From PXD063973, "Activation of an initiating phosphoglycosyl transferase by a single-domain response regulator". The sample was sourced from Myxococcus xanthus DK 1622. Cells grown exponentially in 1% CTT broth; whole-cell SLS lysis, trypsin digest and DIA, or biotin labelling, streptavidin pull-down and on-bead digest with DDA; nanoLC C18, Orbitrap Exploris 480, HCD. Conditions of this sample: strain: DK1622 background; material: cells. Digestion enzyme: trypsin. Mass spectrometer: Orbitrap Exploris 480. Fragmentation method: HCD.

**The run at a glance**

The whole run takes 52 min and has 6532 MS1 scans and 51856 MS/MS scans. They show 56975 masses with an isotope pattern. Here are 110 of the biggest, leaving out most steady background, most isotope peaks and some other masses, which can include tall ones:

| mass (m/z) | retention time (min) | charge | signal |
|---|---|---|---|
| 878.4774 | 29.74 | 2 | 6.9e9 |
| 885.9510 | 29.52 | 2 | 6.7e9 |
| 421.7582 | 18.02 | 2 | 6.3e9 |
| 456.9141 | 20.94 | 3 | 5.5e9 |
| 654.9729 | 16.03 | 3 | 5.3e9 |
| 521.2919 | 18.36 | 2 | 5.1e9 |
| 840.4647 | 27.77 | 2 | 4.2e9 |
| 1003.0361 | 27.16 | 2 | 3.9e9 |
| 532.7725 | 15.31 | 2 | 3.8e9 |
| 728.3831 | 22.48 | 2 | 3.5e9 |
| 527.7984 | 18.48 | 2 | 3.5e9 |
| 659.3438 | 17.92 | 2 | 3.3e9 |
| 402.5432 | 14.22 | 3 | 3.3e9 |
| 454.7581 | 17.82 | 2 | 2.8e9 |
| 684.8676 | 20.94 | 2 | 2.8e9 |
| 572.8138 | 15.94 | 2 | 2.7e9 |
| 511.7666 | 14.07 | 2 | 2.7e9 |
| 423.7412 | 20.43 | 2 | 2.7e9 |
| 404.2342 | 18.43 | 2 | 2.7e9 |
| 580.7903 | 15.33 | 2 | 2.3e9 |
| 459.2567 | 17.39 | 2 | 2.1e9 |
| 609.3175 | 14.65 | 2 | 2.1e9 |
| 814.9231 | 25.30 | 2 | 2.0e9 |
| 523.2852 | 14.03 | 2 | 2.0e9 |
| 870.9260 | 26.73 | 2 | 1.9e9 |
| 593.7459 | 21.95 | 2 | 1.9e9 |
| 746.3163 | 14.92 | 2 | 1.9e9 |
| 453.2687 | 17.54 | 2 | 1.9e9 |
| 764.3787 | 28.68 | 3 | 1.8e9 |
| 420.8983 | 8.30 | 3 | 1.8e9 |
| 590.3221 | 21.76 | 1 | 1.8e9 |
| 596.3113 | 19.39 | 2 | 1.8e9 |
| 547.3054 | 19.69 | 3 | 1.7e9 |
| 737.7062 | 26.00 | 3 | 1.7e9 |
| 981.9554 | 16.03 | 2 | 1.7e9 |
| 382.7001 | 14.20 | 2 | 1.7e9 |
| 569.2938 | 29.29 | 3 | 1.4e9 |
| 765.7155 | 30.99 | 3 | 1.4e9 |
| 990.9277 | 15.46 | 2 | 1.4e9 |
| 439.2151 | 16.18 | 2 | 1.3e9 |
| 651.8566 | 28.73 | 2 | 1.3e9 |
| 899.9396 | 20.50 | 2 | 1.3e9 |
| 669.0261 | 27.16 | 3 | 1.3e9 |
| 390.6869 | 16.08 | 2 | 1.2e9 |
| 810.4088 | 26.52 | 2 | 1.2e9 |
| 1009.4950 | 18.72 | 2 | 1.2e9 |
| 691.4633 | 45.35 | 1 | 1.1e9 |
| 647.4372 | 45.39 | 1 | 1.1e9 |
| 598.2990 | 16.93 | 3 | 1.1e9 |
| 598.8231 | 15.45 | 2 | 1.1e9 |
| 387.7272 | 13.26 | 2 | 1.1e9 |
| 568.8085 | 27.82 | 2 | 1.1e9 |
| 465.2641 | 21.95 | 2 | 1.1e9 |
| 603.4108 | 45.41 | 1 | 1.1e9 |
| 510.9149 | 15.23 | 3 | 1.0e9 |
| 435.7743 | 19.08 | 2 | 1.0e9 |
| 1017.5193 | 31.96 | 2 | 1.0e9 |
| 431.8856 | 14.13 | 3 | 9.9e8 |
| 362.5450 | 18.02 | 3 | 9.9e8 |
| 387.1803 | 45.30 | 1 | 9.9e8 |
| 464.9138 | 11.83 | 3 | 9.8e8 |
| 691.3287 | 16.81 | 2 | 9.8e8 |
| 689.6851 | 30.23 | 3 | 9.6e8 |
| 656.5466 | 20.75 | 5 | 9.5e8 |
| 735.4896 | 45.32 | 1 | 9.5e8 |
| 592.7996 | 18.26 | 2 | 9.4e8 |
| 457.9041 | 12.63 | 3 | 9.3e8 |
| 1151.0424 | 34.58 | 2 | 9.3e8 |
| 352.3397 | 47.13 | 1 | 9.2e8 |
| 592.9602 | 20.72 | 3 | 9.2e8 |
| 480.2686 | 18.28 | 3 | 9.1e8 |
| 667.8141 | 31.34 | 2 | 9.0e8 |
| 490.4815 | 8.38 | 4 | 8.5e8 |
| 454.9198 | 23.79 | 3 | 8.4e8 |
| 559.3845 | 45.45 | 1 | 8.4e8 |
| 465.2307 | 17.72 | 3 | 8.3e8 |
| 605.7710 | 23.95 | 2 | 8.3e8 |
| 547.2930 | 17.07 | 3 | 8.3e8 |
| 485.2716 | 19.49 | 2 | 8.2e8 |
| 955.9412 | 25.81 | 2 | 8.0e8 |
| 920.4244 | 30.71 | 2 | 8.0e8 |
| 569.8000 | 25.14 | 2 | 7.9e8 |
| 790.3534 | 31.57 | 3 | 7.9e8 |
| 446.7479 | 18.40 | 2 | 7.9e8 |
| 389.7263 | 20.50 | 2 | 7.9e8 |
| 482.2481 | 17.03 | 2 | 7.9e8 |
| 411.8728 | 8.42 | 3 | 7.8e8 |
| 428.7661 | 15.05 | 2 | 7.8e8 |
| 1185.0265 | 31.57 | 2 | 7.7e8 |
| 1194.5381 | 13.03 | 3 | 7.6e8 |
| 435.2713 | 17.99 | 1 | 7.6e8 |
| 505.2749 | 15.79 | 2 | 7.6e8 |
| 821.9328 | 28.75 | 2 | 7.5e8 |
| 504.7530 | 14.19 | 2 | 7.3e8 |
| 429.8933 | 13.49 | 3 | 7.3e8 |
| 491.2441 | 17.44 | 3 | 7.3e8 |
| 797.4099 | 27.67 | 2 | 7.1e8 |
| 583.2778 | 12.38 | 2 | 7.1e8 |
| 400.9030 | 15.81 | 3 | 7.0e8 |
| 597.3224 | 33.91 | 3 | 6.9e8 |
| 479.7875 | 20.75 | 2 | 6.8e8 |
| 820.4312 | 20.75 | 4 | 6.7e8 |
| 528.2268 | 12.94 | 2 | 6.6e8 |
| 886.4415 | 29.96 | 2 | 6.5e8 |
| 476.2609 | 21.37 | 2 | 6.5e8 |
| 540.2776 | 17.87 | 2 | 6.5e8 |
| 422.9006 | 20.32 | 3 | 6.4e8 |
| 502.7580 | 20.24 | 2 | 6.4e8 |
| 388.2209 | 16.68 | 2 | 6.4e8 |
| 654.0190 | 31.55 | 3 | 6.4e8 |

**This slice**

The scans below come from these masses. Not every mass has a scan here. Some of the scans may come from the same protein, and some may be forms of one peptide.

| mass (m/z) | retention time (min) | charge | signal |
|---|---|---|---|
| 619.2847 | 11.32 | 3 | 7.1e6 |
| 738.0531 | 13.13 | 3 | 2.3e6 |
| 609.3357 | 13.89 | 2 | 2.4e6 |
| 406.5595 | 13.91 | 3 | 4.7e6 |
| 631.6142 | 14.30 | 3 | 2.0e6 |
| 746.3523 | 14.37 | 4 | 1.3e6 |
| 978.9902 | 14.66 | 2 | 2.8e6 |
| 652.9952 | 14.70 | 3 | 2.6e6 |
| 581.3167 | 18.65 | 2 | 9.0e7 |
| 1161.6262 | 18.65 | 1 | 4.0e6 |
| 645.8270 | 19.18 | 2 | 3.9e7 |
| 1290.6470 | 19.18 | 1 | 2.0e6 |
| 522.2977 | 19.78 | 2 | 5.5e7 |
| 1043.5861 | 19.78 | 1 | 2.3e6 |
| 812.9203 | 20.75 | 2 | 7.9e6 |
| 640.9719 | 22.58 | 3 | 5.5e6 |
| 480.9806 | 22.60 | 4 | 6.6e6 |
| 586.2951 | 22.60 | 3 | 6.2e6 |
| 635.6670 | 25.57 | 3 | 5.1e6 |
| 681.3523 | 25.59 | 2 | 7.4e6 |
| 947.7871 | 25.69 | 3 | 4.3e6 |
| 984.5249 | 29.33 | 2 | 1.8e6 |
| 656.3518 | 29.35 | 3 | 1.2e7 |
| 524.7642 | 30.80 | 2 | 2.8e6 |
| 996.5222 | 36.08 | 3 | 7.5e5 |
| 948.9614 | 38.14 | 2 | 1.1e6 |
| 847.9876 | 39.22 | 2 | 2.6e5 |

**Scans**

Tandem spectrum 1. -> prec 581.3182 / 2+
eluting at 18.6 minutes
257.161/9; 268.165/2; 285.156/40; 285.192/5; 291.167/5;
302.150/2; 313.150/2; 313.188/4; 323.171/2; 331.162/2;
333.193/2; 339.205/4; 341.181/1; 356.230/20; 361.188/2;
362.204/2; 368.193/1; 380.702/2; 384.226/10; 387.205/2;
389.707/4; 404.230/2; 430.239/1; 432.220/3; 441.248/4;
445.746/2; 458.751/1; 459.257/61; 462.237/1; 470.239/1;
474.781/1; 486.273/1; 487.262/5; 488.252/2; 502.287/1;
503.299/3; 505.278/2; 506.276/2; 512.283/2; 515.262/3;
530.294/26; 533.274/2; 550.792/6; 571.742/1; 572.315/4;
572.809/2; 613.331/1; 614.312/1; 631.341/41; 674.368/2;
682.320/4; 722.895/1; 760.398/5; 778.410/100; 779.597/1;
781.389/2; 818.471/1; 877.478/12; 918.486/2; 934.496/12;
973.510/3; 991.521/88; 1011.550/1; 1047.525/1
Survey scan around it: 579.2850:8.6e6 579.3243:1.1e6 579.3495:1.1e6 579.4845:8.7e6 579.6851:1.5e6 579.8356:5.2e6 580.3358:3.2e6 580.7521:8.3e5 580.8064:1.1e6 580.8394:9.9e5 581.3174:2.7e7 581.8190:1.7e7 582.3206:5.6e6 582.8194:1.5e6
Fragment matches:
291.167: y3 +GSK
362.204: y4 +A
459.257: y5 +P
530.294: y6 +A
631.341: y7 +T
778.410: y8 +F
389.707: y8(2+)
877.478: y9 +V
934.496: y10 +G
991.521: y11 +G
285.156: b4
384.226: b5 +V
441.248: y5-H2O
512.283: y6-H2O
613.331: y7-H2O
614.312: y7-NH3
760.398: y8-H2O
380.702: y8-H2O(2+)
430.239: y9-H2O(2+)
458.751: y10-H2O(2+)
973.510: y11-H2O
487.262: y11-H2O(2+)
257.161: a4
356.230: a5
572.315: prec-H2O(2+)
572.809: prec-NH3(2+)
313.150: internal PAGS
313.188: internal VGGV
341.181: internal TAPA
361.188: internal GGVF
Hits: {"AVGGVFTAPAGSK": 0.99}
From: DUF676 domain-containing protein (MXAN_3283, Q1D791)

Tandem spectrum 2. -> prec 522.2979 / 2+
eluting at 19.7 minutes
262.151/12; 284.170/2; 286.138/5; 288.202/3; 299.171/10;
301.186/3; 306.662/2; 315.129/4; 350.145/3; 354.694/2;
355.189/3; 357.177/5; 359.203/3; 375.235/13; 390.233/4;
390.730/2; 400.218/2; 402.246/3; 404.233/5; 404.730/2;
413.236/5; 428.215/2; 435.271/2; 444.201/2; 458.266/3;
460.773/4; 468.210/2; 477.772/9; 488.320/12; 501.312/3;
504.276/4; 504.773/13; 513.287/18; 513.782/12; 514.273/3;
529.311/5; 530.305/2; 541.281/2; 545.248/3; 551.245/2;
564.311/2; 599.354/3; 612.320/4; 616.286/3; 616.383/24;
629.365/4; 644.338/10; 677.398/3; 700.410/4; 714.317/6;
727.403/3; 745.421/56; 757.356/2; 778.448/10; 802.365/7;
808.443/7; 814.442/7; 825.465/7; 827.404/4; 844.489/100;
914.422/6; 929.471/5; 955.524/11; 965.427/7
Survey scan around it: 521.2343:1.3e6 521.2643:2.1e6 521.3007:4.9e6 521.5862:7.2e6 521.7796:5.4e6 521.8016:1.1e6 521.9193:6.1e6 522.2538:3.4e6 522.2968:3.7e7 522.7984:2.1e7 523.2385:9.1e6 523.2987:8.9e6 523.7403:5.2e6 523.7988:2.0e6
Fragment matches:
262.151: y2 +SR
375.235: y3 +L
488.320: y4 +L
616.383: y5 +Q
745.421: y6 +E
844.489: y7 +V
299.171: b3 +AQV
428.215: b4 +E
599.354: y5-NH3
727.403: y6-H2O
955.524: y8-NH3
477.772: y8-H2O(2+)
400.218: a4
513.287: prec-H2O(2+)
513.782: prec-NH3(2+)
357.177: internal QVE
Hits: {"AQVEQLLSR": 0.99}
From: DUF676 domain-containing protein (MXAN_3283, Q1D791)
Likely interfering peptide: VAAENIYWATC(cam)HK, 3+, precursor 521.58. Ions: y2 284.170, y3 444.201, y4 545.248, y5 616.286, y6 802.365, y7 965.427

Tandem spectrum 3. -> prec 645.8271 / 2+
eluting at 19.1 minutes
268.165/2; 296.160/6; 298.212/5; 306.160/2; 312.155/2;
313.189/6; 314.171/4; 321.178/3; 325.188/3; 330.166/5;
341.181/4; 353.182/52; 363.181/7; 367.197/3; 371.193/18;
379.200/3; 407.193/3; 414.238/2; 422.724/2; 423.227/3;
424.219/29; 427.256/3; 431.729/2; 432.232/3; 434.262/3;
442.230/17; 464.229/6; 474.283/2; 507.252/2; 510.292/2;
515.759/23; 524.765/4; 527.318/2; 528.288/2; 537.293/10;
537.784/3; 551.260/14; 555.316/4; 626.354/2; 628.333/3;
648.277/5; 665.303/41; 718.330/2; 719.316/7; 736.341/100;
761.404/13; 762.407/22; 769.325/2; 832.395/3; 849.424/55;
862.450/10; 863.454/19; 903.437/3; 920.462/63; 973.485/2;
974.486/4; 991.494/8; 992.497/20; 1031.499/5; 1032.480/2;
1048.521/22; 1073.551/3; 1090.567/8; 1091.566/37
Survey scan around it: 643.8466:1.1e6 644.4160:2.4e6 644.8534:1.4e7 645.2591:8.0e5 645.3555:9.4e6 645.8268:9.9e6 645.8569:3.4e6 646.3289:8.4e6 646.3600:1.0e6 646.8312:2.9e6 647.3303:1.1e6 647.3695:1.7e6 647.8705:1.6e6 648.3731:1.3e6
Fragment matches:
306.160: y2 +MR
363.181: y3 +G
464.229: y4 +T
551.260: y5 +S
665.303: y6 +N
736.341: y7 +A
849.424: y8 +L
920.462: y9 +A
1048.521: y10 +Q
524.765: y10(2+)
371.193: b3 +ELQ
442.230: b4 +A
555.316: b5 +L
626.354: b6 +A
648.277: y6-NH3
718.330: y7-H2O
719.316: y7-NH3
832.395: y8-NH3
903.437: y9-NH3
1031.499: y10-NH3
515.759: y10-H2O(2+)
353.182: b3-H2O
424.219: b4-H2O
414.238: a4
527.318: a5
313.189: internal LQA
Hits: {"ELQALANSTGMR": 0.99}
From: DUF676 domain-containing protein (MXAN_3283, Q1D791)
Likely interfering peptide: VVVETPTELSSK, 2+, precursor 644.85. Ions: b3 298.212, y3 321.178, b4 427.256, y4 434.262, y7 761.404, y8 862.450, y9 991.494, y10 1090.567

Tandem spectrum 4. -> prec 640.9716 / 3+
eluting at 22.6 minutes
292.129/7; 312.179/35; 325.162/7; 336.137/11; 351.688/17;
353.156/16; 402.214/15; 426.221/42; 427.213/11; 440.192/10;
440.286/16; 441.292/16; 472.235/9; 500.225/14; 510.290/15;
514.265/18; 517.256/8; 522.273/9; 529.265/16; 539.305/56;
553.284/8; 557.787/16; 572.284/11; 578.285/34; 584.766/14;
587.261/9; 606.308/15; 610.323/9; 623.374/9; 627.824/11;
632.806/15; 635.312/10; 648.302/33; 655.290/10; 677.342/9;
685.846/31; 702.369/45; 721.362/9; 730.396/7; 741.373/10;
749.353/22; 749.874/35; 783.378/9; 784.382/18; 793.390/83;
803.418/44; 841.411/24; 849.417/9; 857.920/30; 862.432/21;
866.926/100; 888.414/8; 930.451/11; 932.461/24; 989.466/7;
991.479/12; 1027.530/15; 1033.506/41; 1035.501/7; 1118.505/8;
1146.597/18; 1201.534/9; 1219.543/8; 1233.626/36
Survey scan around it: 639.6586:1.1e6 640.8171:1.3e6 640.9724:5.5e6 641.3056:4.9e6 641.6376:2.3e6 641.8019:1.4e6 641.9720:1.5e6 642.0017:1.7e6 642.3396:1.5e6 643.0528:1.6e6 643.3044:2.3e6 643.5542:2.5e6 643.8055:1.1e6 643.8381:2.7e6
Fragment matches:
312.179: y2 +HR
426.221: y3 +N
539.305: y4 +L
702.369: y5 +Y
351.688: y5(2+)
803.418: y6 +T
402.214: y6(2+)
932.461: y7 +E
1033.506: y8 +T
517.256: y8(2+)
1146.597: y9 +L
1233.626: y10 +S
685.846: y11(2+) +H
721.362: y12(2+) +A
749.874: y13(2+) +G
793.390: y14(2+) +S
529.265: y14(3+)
866.926: y15(2+) +F
578.285: y15(3+)
336.137: b3 +GMF
1118.505: b11
1219.543: b12 +T
784.382: y14-H2O(2+)
857.920: y15-H2O(2+)
1201.534: b12-H2O
353.156: internal SGAH
Hits: {"GMFSGAHSLTETYLNHR": 0.99}
From: DUF676 domain-containing protein (MXAN_3283, Q1D791)
Likely interfering peptide: SGFELTPGMSEK, 2+, precursor 641.80. Ions: b3 292.129, y6 648.302, y7 749.353, y8 862.432, y9 991.479

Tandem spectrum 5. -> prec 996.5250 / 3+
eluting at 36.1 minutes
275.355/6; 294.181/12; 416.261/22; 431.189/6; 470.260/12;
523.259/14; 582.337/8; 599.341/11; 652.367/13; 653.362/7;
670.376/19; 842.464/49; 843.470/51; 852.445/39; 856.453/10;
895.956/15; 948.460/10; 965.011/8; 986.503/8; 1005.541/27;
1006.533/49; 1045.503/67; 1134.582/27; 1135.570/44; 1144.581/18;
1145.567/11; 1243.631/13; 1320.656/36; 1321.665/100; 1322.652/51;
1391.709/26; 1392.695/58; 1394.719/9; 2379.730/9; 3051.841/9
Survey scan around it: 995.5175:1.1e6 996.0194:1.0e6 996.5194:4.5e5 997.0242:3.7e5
Fragment matches: no ion series assigned
Hits: no reliable match
Part of the spectrum fits: SLSPTLAWEYPTLDGLAR, 2+, precursor 995.52. Ions: y4 416.261, b6 599.341, b7 670.376, b8 856.453, y9 1005.541, y10 1134.582, y11 1320.656

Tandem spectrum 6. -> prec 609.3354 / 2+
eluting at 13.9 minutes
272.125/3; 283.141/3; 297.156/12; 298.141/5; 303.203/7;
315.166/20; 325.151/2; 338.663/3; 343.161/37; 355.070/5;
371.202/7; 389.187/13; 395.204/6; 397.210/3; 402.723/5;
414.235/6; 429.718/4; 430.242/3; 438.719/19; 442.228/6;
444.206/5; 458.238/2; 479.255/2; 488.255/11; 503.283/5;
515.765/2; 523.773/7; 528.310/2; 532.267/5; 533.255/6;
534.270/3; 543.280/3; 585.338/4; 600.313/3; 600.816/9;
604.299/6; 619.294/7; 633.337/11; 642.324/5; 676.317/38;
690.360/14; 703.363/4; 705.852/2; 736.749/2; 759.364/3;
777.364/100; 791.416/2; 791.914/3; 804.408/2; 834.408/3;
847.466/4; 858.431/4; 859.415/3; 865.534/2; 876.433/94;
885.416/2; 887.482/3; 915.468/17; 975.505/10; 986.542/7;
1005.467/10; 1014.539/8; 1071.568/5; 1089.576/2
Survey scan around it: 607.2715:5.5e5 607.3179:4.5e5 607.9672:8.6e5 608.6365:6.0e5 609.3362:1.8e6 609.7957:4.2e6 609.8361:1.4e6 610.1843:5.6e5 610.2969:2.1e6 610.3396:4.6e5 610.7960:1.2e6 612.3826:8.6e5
Fragment matches:
303.203: y3 +VGK
528.310: y5 +PQ
585.338: y6 +G
847.466: y8 +YV
371.202: b3 +RVD
534.270: b4 +Y
633.337: b5 +V
690.360: b6 +G
915.468: b8 +PQ
458.238: b8(2+)
1014.539: b9 +V
1071.568: b10 +G
414.235: y4-NH3
986.542: a9
600.816: prec-NH3(2+)
Hits: {"RVDYVGPQVGK": 0.99}
From: Protein-export membrane protein SecF (secF, Q1D3B7)
Likely interfering peptide: NVGNMVAPSDSK, 2+, precursor 609.79. Ions: y5 533.255, y6 604.299, y7 703.363, y8 834.408, y10 1005.467

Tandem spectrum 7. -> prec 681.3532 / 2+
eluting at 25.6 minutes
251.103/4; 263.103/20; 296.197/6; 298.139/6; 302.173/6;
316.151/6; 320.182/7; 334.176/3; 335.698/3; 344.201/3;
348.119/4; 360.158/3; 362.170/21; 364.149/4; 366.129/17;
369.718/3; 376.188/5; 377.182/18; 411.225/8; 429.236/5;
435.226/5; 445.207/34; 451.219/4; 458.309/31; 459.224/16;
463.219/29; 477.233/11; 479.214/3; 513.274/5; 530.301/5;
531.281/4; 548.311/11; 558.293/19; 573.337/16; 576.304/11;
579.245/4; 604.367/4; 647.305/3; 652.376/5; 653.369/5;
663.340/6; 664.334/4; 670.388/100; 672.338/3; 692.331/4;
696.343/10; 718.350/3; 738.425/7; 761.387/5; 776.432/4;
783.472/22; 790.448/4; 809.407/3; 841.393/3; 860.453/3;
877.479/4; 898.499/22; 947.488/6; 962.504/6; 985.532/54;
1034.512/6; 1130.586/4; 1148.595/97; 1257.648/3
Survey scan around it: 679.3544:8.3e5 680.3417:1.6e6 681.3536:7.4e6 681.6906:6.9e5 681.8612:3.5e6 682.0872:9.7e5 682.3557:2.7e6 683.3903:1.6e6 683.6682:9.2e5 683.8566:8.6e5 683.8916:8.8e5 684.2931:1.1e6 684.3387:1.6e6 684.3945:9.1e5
Fragment matches:
458.309: y4
573.337: y5 +N(deam)
670.388: y6 +P
335.698: y6(2+)
783.472: y7 +L
898.499: y8 +D
985.532: y9 +S
1148.595: y10 +Y
377.182: b3 +NVY
579.245: b5 +SD
692.331: b6 +L
653.369: y6-NH3
1130.586: y10-H2O
360.158: b3-NH3
664.334: a6
251.103: internal YS
298.139: internal SDL-H2O
316.151: internal SDL
348.119: internal YSD-H2O
366.129: internal YSD
479.214: internal YSDL
Hits: {"NVYSDLPN(deam)GIIR": 0.99}
From: Protein-export membrane protein SecF (secF, Q1D3B7)

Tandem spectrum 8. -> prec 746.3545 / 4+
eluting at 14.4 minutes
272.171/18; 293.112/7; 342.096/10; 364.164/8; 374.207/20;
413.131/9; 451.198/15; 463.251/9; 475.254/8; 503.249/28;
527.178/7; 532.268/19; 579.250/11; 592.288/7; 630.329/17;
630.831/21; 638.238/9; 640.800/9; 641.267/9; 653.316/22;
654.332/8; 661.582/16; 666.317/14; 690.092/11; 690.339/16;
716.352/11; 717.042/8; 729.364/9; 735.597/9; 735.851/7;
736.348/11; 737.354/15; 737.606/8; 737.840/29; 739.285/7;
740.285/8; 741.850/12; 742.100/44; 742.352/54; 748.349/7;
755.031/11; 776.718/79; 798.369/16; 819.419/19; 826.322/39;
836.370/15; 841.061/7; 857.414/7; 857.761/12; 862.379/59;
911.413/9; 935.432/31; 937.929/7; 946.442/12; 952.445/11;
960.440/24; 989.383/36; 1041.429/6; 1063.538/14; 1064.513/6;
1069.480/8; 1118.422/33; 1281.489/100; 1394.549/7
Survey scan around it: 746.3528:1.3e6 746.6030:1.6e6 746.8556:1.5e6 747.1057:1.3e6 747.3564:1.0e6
Fragment matches:
463.251: y4
592.288: y5 +E
836.370: y7 +DE
935.432: y8 +V
1063.538: y9 +K
532.268: y9(2+)
630.329: y11(2+) +PV
937.929: y17(2+)
776.718: y21(3+)
819.419: y22(3+) +K
857.414: y23(3+) +N
342.096: b3 +(pyro)-QDD
413.131: b4 +A
527.178: b5 +N
952.445: b9
640.800: b12(2+) +RGD
862.379: b16(2+)
960.440: b18(2+) +PV
716.352: b20(3+) +KV
638.238: b6-NH3
741.850: prec-H2O(4+)
742.100: prec-NH3(4+)
630.831: y11(2+) isotope
742.352: prec-NH3(4+) isotope
Hits: {"(pyro)-QDDANKPSLRGDEGQEPVKVDEETSQK": 0.99}
From: Uncharacterized protein (MXAN_4833, Q1D2X9)
Likely interfering peptide: PIYEYSC(cam)QSC(cam)GK, 2+, precursor 746.32. Ions: y3 364.164, b3 374.207, y4 451.198, b4 503.249, b5 666.317, y6 739.285, y7 826.322, y8 989.383, y9 1118.422, y10 1281.489

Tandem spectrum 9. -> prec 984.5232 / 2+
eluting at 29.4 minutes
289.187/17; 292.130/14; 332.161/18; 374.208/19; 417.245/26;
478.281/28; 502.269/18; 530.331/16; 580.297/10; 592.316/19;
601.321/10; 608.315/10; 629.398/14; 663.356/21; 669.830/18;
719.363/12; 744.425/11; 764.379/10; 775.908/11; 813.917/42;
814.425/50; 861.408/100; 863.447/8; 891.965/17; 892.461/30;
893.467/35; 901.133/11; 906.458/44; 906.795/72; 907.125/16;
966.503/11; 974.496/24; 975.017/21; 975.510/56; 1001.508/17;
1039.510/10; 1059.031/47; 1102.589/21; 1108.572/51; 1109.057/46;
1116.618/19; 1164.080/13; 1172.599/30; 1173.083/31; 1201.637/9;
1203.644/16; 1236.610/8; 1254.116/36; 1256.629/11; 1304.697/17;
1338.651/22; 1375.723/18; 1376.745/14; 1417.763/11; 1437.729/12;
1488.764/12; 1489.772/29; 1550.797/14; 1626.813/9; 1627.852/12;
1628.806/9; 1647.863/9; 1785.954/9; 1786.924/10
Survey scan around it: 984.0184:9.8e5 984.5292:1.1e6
Fragment matches:
289.187: y3 +AAK
417.245: y4 +Q
530.331: y5 +I
629.398: y6 +V
744.425: y7 +D
1116.618: y11
1203.644: y12 +S
1304.697: y13 +T
1375.723: y14 +A
1489.772: y15 +N
1626.813: y16 +H
813.917: y16(2+)
863.447: y17(2+) +V
891.965: y18(2+) +G
478.281: b5
592.316: b6 +N
663.356: b7 +A
1039.510: b11
1338.651: b14 +LAD
669.830: b14(2+)
1437.729: b15 +V
719.363: b15(2+)
1550.797: b16 +I
775.908: b16(2+)
975.017: prec-H2O(2+)
975.510: prec-NH3(2+)
814.425: y16(2+) isotope
892.461: y18(2+) isotope
Hits: {"AIGVHNATSGMLADVIQAAK isolated at M+1": 0.50, "AIGVHNATSGMIADVIQAAK isolated at M+1": 0.50}
From: DUF676 domain-containing protein (MXAN_3283, Q1D791)

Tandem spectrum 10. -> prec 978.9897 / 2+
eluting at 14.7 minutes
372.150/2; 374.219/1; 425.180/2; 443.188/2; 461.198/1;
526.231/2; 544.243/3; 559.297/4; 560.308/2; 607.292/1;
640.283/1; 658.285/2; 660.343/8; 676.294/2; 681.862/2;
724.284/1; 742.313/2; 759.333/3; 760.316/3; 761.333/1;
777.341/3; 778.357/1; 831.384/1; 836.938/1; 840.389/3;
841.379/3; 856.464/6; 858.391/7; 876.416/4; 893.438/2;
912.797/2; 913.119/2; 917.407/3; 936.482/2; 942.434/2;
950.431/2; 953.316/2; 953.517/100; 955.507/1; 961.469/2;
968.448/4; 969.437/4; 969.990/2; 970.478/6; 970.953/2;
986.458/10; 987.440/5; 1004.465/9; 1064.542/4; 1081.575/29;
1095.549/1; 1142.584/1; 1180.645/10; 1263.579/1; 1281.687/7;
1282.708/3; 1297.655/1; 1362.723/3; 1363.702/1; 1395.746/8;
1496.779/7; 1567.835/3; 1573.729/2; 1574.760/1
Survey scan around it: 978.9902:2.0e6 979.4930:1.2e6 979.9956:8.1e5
Fragment matches:
374.219: y3 +AQR
559.297: y6 +GGA
660.343: y7 +T
856.464: y9 +PV
953.517: y10 +P
1081.575: y11 +Q
1180.645: y12 +V
1281.687: y13 +T
1395.746: y14 +N
1496.779: y15 +T
1567.835: y16 +A
461.198: b6
676.294: b8 +TN
777.341: b9 +T
876.416: b10 +V
1004.465: b11 +Q
1297.655: b14 +PPV
936.482: y10-NH3
1064.542: y11-NH3
372.150: b5-H2O
443.188: b6-H2O
544.243: b7-H2O
658.285: b8-H2O
759.333: b9-H2O
760.316: b9-NH3
858.391: b10-H2O
986.458: b11-H2O
987.440: b11-NH3
969.990: prec-H2O(2+)
970.478: prec-NH3(2+)
Hits: {"GSGSTATNTVQPPVTGGAAQR": 0.99}
From: DUF676 domain-containing protein (MXAN_3283, Q1D791)

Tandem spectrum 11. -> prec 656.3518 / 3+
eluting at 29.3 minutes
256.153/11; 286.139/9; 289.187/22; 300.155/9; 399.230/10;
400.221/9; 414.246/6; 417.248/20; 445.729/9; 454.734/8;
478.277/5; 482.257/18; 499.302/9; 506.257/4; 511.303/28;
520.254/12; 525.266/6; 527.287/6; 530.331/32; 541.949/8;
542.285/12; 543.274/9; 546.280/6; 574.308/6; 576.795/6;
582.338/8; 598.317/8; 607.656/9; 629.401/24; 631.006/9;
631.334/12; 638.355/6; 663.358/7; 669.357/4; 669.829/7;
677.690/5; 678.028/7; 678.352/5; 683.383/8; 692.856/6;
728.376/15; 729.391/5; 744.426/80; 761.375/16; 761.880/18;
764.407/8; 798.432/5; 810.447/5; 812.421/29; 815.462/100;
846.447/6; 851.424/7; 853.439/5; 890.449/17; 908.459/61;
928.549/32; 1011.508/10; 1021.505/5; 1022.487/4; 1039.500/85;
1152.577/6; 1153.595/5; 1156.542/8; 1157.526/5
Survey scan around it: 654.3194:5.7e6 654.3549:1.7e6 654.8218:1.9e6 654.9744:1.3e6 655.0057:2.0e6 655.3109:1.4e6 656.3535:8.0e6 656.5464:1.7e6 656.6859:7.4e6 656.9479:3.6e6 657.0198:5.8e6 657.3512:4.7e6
Fragment matches:
289.187: y3 +AAK
417.248: y4 +Q
530.331: y5 +I
629.401: y6 +V
744.426: y7 +D
815.462: y8 +A
928.549: y9 +L
478.277: b5
663.358: b7 +NA
764.407: b8 +T
908.459: b10 +SG
454.734: b10(2+)
1039.500: b11 +M
520.254: b11(2+)
1152.577: b12 +L
576.795: b12(2+)
669.829: b14(2+) +AD
400.221: y4-NH3
798.432: y8-NH3
399.230: y8-H2O(2+)
574.308: b6-H2O
890.449: b10-H2O
445.729: b10-H2O(2+)
1011.508: a11
286.139: internal ADV
300.155: internal LAD
Hits: {"AIGVHNATSGMLADVIQAAK": 0.50, "AIGVHNATSGMIADVIQAAK": 0.50}
From: DUF676 domain-containing protein (MXAN_3283, Q1D791)
Likely interfering peptide: RGQGPETTIVHHAAPAPVAASVGVEYTAPAAPR, 5+, precursor 656.55. Ions: y4 414.246, y5 511.303, y6 582.338, y7 683.383, y8 846.447

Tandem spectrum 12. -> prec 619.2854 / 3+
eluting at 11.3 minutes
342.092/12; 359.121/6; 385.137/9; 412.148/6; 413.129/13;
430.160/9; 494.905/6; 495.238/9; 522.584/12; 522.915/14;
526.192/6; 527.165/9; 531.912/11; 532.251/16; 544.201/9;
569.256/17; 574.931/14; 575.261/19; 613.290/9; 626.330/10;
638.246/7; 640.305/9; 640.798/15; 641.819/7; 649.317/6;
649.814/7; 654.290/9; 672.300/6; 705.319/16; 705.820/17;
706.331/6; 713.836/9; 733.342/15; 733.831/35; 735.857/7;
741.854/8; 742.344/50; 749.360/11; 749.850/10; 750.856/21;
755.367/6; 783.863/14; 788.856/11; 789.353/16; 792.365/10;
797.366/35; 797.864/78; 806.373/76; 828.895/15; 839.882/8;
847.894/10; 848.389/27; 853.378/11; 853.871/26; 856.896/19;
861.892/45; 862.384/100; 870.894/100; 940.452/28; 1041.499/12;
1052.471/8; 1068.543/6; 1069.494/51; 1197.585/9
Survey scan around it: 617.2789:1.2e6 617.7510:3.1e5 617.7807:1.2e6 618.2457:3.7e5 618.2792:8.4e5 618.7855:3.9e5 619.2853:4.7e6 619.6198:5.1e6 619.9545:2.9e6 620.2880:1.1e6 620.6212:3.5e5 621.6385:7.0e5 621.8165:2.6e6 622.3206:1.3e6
Fragment matches:
749.360: y14(2+)
359.121: b3 +QDD
430.160: b4 +A
544.201: b5 +N
672.300: b6 +K
649.317: b12(2+)
713.836: b13(2+) +E
742.344: b14(2+) +G
806.373: b15(2+) +Q
870.894: b16(2+) +E
1069.494: y10-H2O
342.092: b3-NH3
412.148: b4-H2O
413.129: b4-NH3
526.192: b5-H2O
654.290: b6-H2O
640.305: b12-H2O(2+)
640.798: b12-NH3(2+)
705.319: b13-NH3(2+)
733.342: b14-H2O(2+)
733.831: b14-NH3(2+)
797.366: b15-H2O(2+)
797.864: b15-NH3(2+)
861.892: b16-H2O(2+)
862.384: b16-NH3(2+)
613.290: prec-H2O(3+)
626.330: internal PSLRGD
649.814: b12(2+) isotope
705.820: b13-NH3(2+) isotope
Hits: {"QDDANKPSLRGDEGQEP": 0.99}
From: Uncharacterized protein (MXAN_4833, Q1D2X9)

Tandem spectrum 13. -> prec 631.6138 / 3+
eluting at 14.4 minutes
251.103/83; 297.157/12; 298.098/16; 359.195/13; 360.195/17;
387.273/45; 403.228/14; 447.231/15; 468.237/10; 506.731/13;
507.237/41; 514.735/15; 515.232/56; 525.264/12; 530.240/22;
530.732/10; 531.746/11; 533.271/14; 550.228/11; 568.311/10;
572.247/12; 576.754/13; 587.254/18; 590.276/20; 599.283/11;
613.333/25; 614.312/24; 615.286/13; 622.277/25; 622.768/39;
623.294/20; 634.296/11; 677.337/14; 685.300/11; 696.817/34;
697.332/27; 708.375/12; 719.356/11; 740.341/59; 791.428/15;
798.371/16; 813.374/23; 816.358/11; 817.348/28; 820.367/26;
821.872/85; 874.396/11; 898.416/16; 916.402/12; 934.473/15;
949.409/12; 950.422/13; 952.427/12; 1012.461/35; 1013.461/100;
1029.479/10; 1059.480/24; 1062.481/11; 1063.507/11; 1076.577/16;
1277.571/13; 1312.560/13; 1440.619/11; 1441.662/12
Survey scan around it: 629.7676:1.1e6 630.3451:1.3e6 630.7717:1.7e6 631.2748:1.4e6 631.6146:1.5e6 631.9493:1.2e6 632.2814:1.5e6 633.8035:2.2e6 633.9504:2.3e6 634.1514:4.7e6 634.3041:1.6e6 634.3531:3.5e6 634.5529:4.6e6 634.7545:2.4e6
Fragment matches:
874.396: y8
696.817: y13(2+)
740.341: y14(2+) +S
821.872: y15(2+) +Y
251.103: b2 +SY
622.768: b11-H2O(2+)
Hits: {"SYYSGFEGKQDDANKPS": 0.80}
From: Uncharacterized protein (MXAN_4833, Q1D2X9), if the peptide is right

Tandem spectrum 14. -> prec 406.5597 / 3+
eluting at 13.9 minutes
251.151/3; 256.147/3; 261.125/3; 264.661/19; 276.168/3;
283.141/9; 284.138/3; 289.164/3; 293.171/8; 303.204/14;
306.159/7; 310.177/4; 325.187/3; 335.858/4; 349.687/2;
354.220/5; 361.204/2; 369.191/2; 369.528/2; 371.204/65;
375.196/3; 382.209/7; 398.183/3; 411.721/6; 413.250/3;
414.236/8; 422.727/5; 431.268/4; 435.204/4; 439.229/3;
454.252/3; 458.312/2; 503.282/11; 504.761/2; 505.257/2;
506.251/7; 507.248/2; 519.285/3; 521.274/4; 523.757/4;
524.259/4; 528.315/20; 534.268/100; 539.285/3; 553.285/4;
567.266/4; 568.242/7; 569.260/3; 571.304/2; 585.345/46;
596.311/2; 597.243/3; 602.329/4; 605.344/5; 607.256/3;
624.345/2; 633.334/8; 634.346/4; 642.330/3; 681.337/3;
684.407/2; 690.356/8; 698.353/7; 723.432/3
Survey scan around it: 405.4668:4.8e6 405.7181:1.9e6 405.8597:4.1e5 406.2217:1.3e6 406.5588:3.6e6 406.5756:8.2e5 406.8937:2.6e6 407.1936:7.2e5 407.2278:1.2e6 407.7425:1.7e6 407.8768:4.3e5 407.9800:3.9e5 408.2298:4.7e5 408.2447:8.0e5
Same neutral mass as scan 6, at another charge and at about the same time. The peaks in common include scan 6's b3, b4, b5, b6, y3, y5 and y6.
Fragment matches:
303.204: y3 +VGK
431.268: y4 +Q
528.315: y5 +P
264.661: y5(2+)
585.345: y6 +G
293.171: y6(2+)
684.407: y7 +V
371.204: b3 +RVD
534.268: b4 +Y
633.334: b5 +V
690.356: b6 +G
413.250: y4-H2O
414.236: y4-NH3
256.147: y5-NH3(2+)
605.344: a5
283.141: internal GPQ
325.187: internal PQV
382.209: internal VGPQ
Hits: {"RVDYVGPQVGK": 0.99}
From: Protein-export membrane protein SecF (secF, Q1D3B7)

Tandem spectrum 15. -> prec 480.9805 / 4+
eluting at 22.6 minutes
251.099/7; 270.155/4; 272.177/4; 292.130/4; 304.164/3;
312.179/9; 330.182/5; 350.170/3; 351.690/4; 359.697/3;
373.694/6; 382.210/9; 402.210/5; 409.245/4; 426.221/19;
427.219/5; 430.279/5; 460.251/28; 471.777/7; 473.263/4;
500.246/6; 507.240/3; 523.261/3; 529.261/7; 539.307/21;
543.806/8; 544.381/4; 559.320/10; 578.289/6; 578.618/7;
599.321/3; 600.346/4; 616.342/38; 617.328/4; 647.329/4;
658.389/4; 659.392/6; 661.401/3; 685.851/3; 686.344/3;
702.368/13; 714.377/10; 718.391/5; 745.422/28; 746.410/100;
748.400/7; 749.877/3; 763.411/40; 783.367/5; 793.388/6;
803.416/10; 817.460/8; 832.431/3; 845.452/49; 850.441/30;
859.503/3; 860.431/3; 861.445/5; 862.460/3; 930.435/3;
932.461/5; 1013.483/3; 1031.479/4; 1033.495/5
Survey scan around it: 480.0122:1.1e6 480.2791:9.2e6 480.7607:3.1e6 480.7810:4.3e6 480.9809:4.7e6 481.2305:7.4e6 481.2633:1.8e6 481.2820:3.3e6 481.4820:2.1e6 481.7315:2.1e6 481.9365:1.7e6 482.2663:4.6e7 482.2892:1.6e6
The same neutral mass as scan 4, in a different charge state and at about the same time. Recurring here: scan 4's y6(2+), y7, y8, y11(2+), y13(2+), y14(2+), y14(3+) and y15(3+).
Fragment matches:
312.179: y2 +HR
426.221: y3 +N
539.307: y4 +L
270.155: y4(2+)
702.368: y5 +Y
351.690: y5(2+)
803.416: y6 +T
402.210: y6(2+)
932.461: y7 +E
1033.495: y8 +T
685.851: y11(2+) +HSL
749.877: y13(2+) +GA
500.246: y13(3+)
793.388: y14(2+) +S
529.261: y14(3+)
578.289: y15(3+) +F
578.618: y15(3+) isotope
Hits: {"GMFSGAHSLTETYLNHR": 0.99}
From: DUF676 domain-containing protein (MXAN_3283, Q1D791)

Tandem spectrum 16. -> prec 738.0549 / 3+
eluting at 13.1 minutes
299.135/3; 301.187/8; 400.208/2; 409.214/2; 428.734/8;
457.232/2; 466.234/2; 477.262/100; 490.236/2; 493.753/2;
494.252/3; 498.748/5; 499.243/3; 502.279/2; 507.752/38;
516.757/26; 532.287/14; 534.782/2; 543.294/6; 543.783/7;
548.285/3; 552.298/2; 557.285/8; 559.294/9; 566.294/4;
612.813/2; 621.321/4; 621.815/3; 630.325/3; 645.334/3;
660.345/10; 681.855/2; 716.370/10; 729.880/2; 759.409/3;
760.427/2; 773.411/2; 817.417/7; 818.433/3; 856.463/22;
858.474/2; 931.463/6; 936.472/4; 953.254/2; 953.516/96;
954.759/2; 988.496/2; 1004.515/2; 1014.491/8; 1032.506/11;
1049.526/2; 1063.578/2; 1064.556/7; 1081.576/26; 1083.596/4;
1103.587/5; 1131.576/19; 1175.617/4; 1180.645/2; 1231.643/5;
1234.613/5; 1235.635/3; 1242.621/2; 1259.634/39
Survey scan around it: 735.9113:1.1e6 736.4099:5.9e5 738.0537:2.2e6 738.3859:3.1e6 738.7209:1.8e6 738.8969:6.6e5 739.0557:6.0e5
Relative to scan 10, this peptide measures about 255.18 Da heavier. Shared peaks include scan 10's y6, y7, y9, y10, y11 and y12. Moved by the same mass: that scan's b6 to 716.370 (b8 here), b8 to 931.463 (b10 here), b9 to 1032.506 (b11 here), b10 to 1131.576 (b12 here), b11 to 1259.634 (b13 here).
Fragment matches:
502.279: y5
559.294: y6 +G
660.345: y7 +T
759.409: y8 +V
856.463: y9 +P
428.734: y9(2+)
953.516: y10 +P
477.262: y10(2+)
1081.576: y11 +Q
1180.645: y12 +V
645.334: b7
716.370: b8 +A
817.417: b9 +T
409.214: b9(2+)
931.463: b10 +N
466.234: b10(2+)
1032.506: b11 +T
516.757: b11(2+)
1131.576: b12 +V
566.294: b12(2+)
1259.634: b13 +Q
630.325: b13(2+)
1063.578: y11-H2O
1064.556: y11-NH3
532.287: y11-H2O(2+)
400.208: b9-H2O(2+)
457.232: b10-H2O(2+)
1014.491: b11-H2O
507.752: b11-H2O(2+)
557.285: b12-H2O(2+)
1242.621: b13-NH3
621.321: b13-H2O(2+)
621.815: b13-NH3(2+)
818.433: b17-H2O(2+)
1004.515: a11
1103.587: a12
1231.643: a13
Hits: {"VRGSGSTATNTVQPPVTGGAAQR": 0.99}
From: DUF676 domain-containing protein (MXAN_3283, Q1D791)

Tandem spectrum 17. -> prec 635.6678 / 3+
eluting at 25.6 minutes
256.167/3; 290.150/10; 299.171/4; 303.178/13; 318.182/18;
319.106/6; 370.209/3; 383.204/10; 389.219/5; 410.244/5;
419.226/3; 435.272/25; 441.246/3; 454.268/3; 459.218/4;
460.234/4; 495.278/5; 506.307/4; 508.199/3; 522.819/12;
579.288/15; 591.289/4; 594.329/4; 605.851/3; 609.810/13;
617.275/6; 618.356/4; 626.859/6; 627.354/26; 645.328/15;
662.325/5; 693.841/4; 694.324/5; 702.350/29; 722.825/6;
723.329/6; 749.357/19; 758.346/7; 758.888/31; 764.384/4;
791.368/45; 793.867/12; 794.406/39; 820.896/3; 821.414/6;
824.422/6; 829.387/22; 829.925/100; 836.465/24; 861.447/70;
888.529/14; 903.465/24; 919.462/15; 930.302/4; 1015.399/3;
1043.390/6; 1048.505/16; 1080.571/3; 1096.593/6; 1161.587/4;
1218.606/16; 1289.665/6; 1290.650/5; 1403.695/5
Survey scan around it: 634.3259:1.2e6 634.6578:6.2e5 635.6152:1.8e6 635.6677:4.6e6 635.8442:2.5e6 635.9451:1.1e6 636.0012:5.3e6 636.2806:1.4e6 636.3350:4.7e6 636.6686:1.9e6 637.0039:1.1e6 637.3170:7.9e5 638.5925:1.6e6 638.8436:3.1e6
Fragment matches:
303.178: y2 +QR
579.288: y4 +FE
290.150: y4(2+)
694.324: y5 +D
791.368: y6 +P
919.462: y7 +K
460.234: y7(2+)
1048.505: y8 +E
1161.587: y9 +L
1218.606: y10 +G
609.810: y10(2+)
1289.665: y11 +A
645.328: y11(2+)
1403.695: y12 +N
702.350: y12(2+)
758.888: y13(2+) +L
794.406: y14(2+) +A
829.925: y15(2+) +A
903.465: y16(2+) +F
318.182: b3 +VFA
389.219: b4 +A
693.841: y12-NH3(2+)
821.414: y15-NH3(2+)
256.167: internal AAL
299.171: internal ALN
370.209: internal AALN
Hits: {"VFAALNAGLEKPDFEQR": 0.99}
From: Protein-export membrane protein SecF (secF, Q1D3B7)

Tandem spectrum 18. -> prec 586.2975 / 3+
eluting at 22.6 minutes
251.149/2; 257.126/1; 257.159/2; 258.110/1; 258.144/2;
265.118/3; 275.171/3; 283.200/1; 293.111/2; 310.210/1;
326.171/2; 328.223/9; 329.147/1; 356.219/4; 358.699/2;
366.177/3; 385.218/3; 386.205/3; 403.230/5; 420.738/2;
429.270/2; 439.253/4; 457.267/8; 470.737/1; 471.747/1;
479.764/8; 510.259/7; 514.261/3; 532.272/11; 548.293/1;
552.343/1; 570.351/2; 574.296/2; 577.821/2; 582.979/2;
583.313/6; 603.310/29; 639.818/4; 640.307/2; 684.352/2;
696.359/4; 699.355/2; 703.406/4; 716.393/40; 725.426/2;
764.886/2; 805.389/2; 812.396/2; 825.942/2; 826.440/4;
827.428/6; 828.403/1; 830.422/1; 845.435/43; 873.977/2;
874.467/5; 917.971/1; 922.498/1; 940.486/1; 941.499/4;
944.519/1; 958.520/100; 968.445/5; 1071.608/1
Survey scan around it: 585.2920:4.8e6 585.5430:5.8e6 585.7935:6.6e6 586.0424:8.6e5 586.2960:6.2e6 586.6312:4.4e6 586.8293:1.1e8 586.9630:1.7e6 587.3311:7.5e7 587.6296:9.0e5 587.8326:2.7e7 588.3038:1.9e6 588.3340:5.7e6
Fragment matches:
703.406: y7
420.738: y8(2+) +H
574.296: y11(2+) +GYS
639.818: y12(2+) +M
696.359: y13(2+) +L
764.886: y14(2+) +H
510.259: y14(3+)
366.177: b3 +DIH
Hits: {"DIHLMGYSHGGLITSR": 0.90}
From: DUF676 domain-containing protein (MXAN_3283, Q1D791)
Likely interfering peptide: TILELAEQQK, 2+, precursor 586.83. Ions: y2 275.171, b3 328.223, y3 403.230, b4 457.267, y4 532.272, b5 570.351, y5 603.310, y6 716.393, y7 845.435, y8 958.520, y9 1071.608

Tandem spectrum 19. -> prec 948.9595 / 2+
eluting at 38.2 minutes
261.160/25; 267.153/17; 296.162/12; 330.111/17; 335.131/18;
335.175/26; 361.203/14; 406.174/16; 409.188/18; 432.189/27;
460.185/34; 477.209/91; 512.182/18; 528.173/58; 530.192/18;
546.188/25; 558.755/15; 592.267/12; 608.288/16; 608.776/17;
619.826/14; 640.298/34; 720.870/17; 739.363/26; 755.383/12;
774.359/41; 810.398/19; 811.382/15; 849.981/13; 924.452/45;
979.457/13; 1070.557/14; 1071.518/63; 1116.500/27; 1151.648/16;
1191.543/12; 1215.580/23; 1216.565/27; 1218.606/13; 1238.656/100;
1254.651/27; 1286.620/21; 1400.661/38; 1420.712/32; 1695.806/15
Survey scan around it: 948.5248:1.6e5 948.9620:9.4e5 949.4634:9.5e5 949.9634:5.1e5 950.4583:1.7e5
Fragment matches:
1420.712: y13
477.209: b5
1116.500: b11
1215.580: b12 +V
1286.620: b13 +A
1400.661: b14 +N
460.185: b5-NH3
296.162: internal PPT
406.174: internal AGYN
409.188: internal NFF
432.189: internal GYNP
640.298: internal PPTTQD
Hits: {"AAGYNPPTTQDVANFFIA": 0.90}
From: Uncharacterized protein (MXAN_4833, Q1D2X9)

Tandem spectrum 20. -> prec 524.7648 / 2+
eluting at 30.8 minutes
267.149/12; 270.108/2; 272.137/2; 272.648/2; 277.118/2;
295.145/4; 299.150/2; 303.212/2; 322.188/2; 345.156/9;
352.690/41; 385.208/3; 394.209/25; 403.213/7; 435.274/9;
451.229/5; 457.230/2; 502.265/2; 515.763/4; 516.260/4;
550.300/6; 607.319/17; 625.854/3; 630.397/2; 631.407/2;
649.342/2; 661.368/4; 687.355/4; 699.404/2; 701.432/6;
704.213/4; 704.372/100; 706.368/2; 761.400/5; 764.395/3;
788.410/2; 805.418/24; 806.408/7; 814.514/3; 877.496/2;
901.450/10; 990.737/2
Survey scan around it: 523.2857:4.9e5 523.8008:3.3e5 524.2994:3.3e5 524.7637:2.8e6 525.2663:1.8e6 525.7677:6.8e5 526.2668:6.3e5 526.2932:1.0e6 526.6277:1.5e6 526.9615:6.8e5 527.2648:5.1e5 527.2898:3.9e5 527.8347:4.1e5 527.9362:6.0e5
Fragment matches:
322.188: y2 +FR
435.274: y3 +L
550.300: y4 +D
607.319: y5 +G
704.372: y6 +P
352.690: y6(2+)
805.418: y7 +T
403.213: y7(2+)
345.156: b3 +GWT
394.209: y7-H2O(2+)
515.763: prec-H2O(2+)
270.108: internal PGD
516.260: prec-H2O(2+) isotope
Hits: {"GWTPGDLFR": 0.99}
From: DUF676 domain-containing protein (MXAN_3283, Q1D791)

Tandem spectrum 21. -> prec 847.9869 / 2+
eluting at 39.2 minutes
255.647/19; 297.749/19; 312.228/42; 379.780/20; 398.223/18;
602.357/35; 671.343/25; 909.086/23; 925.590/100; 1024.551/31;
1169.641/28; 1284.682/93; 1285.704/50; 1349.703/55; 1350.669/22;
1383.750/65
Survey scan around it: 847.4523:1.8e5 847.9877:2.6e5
Fragment matches:
602.357: y6
925.590: y9 +PLL
1169.641: y11 +DE
1284.682: y12 +D
1383.750: y13 +V
312.228: b3 +VLV
Hits: {"VLVVDDEPLLASVLGR": 0.90}
From: histidine kinase (MXAN_0314, Q1DFH9)

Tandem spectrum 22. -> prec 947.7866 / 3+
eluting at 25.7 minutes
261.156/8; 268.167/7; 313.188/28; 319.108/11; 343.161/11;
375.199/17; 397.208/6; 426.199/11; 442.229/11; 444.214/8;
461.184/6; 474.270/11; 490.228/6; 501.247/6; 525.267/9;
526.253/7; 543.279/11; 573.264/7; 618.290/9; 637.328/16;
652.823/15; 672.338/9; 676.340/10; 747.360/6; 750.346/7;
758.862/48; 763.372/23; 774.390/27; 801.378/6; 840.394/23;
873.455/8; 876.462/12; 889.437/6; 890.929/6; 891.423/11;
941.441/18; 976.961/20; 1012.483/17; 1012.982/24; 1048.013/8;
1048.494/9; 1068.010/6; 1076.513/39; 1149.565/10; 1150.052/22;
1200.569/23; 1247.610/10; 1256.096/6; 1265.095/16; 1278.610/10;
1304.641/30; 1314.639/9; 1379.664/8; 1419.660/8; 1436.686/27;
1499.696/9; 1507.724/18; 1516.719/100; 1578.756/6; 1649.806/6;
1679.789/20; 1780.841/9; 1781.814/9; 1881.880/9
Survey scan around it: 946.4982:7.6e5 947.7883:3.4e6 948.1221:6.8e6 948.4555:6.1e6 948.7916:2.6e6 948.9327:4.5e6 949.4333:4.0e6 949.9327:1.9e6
Fragment matches:
261.156: y2 +NK
375.199: y3 +N
474.270: y4 +V
637.328: y5 +Y
774.390: y6 +H
873.455: y7 +V
1247.610: y10 +PNY
1304.641: y11 +G
652.823: y11(2+)
1419.660: y12 +D
1516.719: y13 +P
758.862: y13(2+)
1679.789: y14 +Y
840.394: y14(2+)
1780.841: y15 +T
890.929: y15(2+)
1881.880: y16 +T
941.441: y16(2+)
976.961: y17(2+) +A
1012.483: y18(2+) +A
1048.013: y19(2+) +A
1076.513: y20(2+) +G
1150.052: y21(2+) +F
1200.569: y22(2+) +T
1265.095: y23(2+) +E
1314.639: y24(2+) +V
313.188: b3 +VNV
442.229: b4 +E
543.279: b5 +T
747.360: b7 +FG
889.437: b9 +AA
1499.696: y13-NH3
750.346: y13-NH3(2+)
1068.010: y20-NH3(2+)
1256.096: y23-H2O(2+)
525.267: b5-H2O
526.253: b5-NH3
672.338: b6-H2O
801.378: b8-NH3
343.161: internal NVE
891.423: y15(2+) isotope
1012.982: y18(2+) isotope
Hits: {"VNVETFGAAATTYPDGPNYVHYVNNK": 0.99}
From: DUF676 domain-containing protein (MXAN_3283, Q1D791)

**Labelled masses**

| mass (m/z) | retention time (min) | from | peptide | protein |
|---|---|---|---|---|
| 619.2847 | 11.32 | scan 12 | QDDANKPSLRGDEGQEP | Uncharacterized protein (Q1D2X9) |
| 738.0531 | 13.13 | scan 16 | VRGSGSTATNTVQPPVTGGAAQR | DUF676 domain-containing protein (Q1D791) |
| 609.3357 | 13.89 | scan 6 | RVDYVGPQVGK | secF |
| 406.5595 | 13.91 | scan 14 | RVDYVGPQVGK | secF |
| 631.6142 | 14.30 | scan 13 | SYYSGFEGKQDDANKPS (uncertain) | Uncharacterized protein (Q1D2X9), if the peptide is right |
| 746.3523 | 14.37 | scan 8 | (pyro)-QDDANKPSLRGDEGQEPVKVDEETSQK | Uncharacterized protein (Q1D2X9) |
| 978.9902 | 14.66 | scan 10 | GSGSTATNTVQPPVTGGAAQR | DUF676 domain-containing protein (Q1D791) |
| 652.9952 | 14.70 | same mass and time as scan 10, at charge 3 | GSGSTATNTVQPPVTGGAAQR | DUF676 domain-containing protein (Q1D791) |
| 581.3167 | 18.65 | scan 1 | AVGGVFTAPAGSK | DUF676 domain-containing protein (Q1D791) |
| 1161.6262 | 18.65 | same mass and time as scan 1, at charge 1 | AVGGVFTAPAGSK | DUF676 domain-containing protein (Q1D791) |
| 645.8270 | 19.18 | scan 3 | ELQALANSTGMR | DUF676 domain-containing protein (Q1D791) |
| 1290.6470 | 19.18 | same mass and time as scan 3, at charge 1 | ELQALANSTGMR | DUF676 domain-containing protein (Q1D791) |
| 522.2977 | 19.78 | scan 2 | AQVEQLLSR | DUF676 domain-containing protein (Q1D791) |
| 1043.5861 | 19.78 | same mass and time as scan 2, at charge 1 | AQVEQLLSR | DUF676 domain-containing protein (Q1D791) |
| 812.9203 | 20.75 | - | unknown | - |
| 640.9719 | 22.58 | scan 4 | GMFSGAHSLTETYLNHR | DUF676 domain-containing protein (Q1D791) |
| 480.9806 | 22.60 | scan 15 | GMFSGAHSLTETYLNHR | DUF676 domain-containing protein (Q1D791) |
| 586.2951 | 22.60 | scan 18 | DIHLMGYSHGGLITSR | DUF676 domain-containing protein (Q1D791) |
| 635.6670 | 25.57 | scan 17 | VFAALNAGLEKPDFEQR | secF |
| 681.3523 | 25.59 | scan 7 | NVYSDLPN(deam)GIIR | secF |
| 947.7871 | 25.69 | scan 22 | VNVETFGAAATTYPDGPNYVHYVNNK | DUF676 domain-containing protein (Q1D791) |
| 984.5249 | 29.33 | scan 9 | AIGVHNATSGMLADVIQAAK isolated at M+1 (I or L uncertain) | DUF676 domain-containing protein (Q1D791) |
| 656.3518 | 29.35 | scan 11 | AIGVHNATSGMLADVIQAAK (I or L uncertain) | DUF676 domain-containing protein (Q1D791) |
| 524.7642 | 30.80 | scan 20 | GWTPGDLFR | DUF676 domain-containing protein (Q1D791) |
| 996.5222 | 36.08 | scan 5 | unknown | - |
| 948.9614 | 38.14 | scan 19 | AAGYNPPTTQDVANFFIA | Uncharacterized protein (Q1D2X9) |
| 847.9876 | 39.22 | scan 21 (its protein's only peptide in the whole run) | VLVVDDEPLLASVLGR | histidine kinase (Q1DFH9) (rests on one peptide) |

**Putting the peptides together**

- Scans 1, 2, 3, 4, 9, 10, 11, 15, 16, 18, 20 and 22: 10 peptides of DUF676 domain-containing protein (MXAN_3283, Q1D791). These scans cover residues 22-44, 60-72, 128-159, 186-201, 219-253, 266-274 and 289-305 of its 316 residues.
- Scans 6, 7, 14 and 17: 3 peptides of Protein-export membrane protein SecF (secF, Q1D3B7). These scans cover residues 119-130 and 181-208 of its 392 residues.
- Scans 8, 12 and 19: 3 peptides of Uncharacterized protein (MXAN_4833, Q1D2X9). These scans cover residues 66-83 and 105-131 of its 144 residues. Scan 13 may belong here too.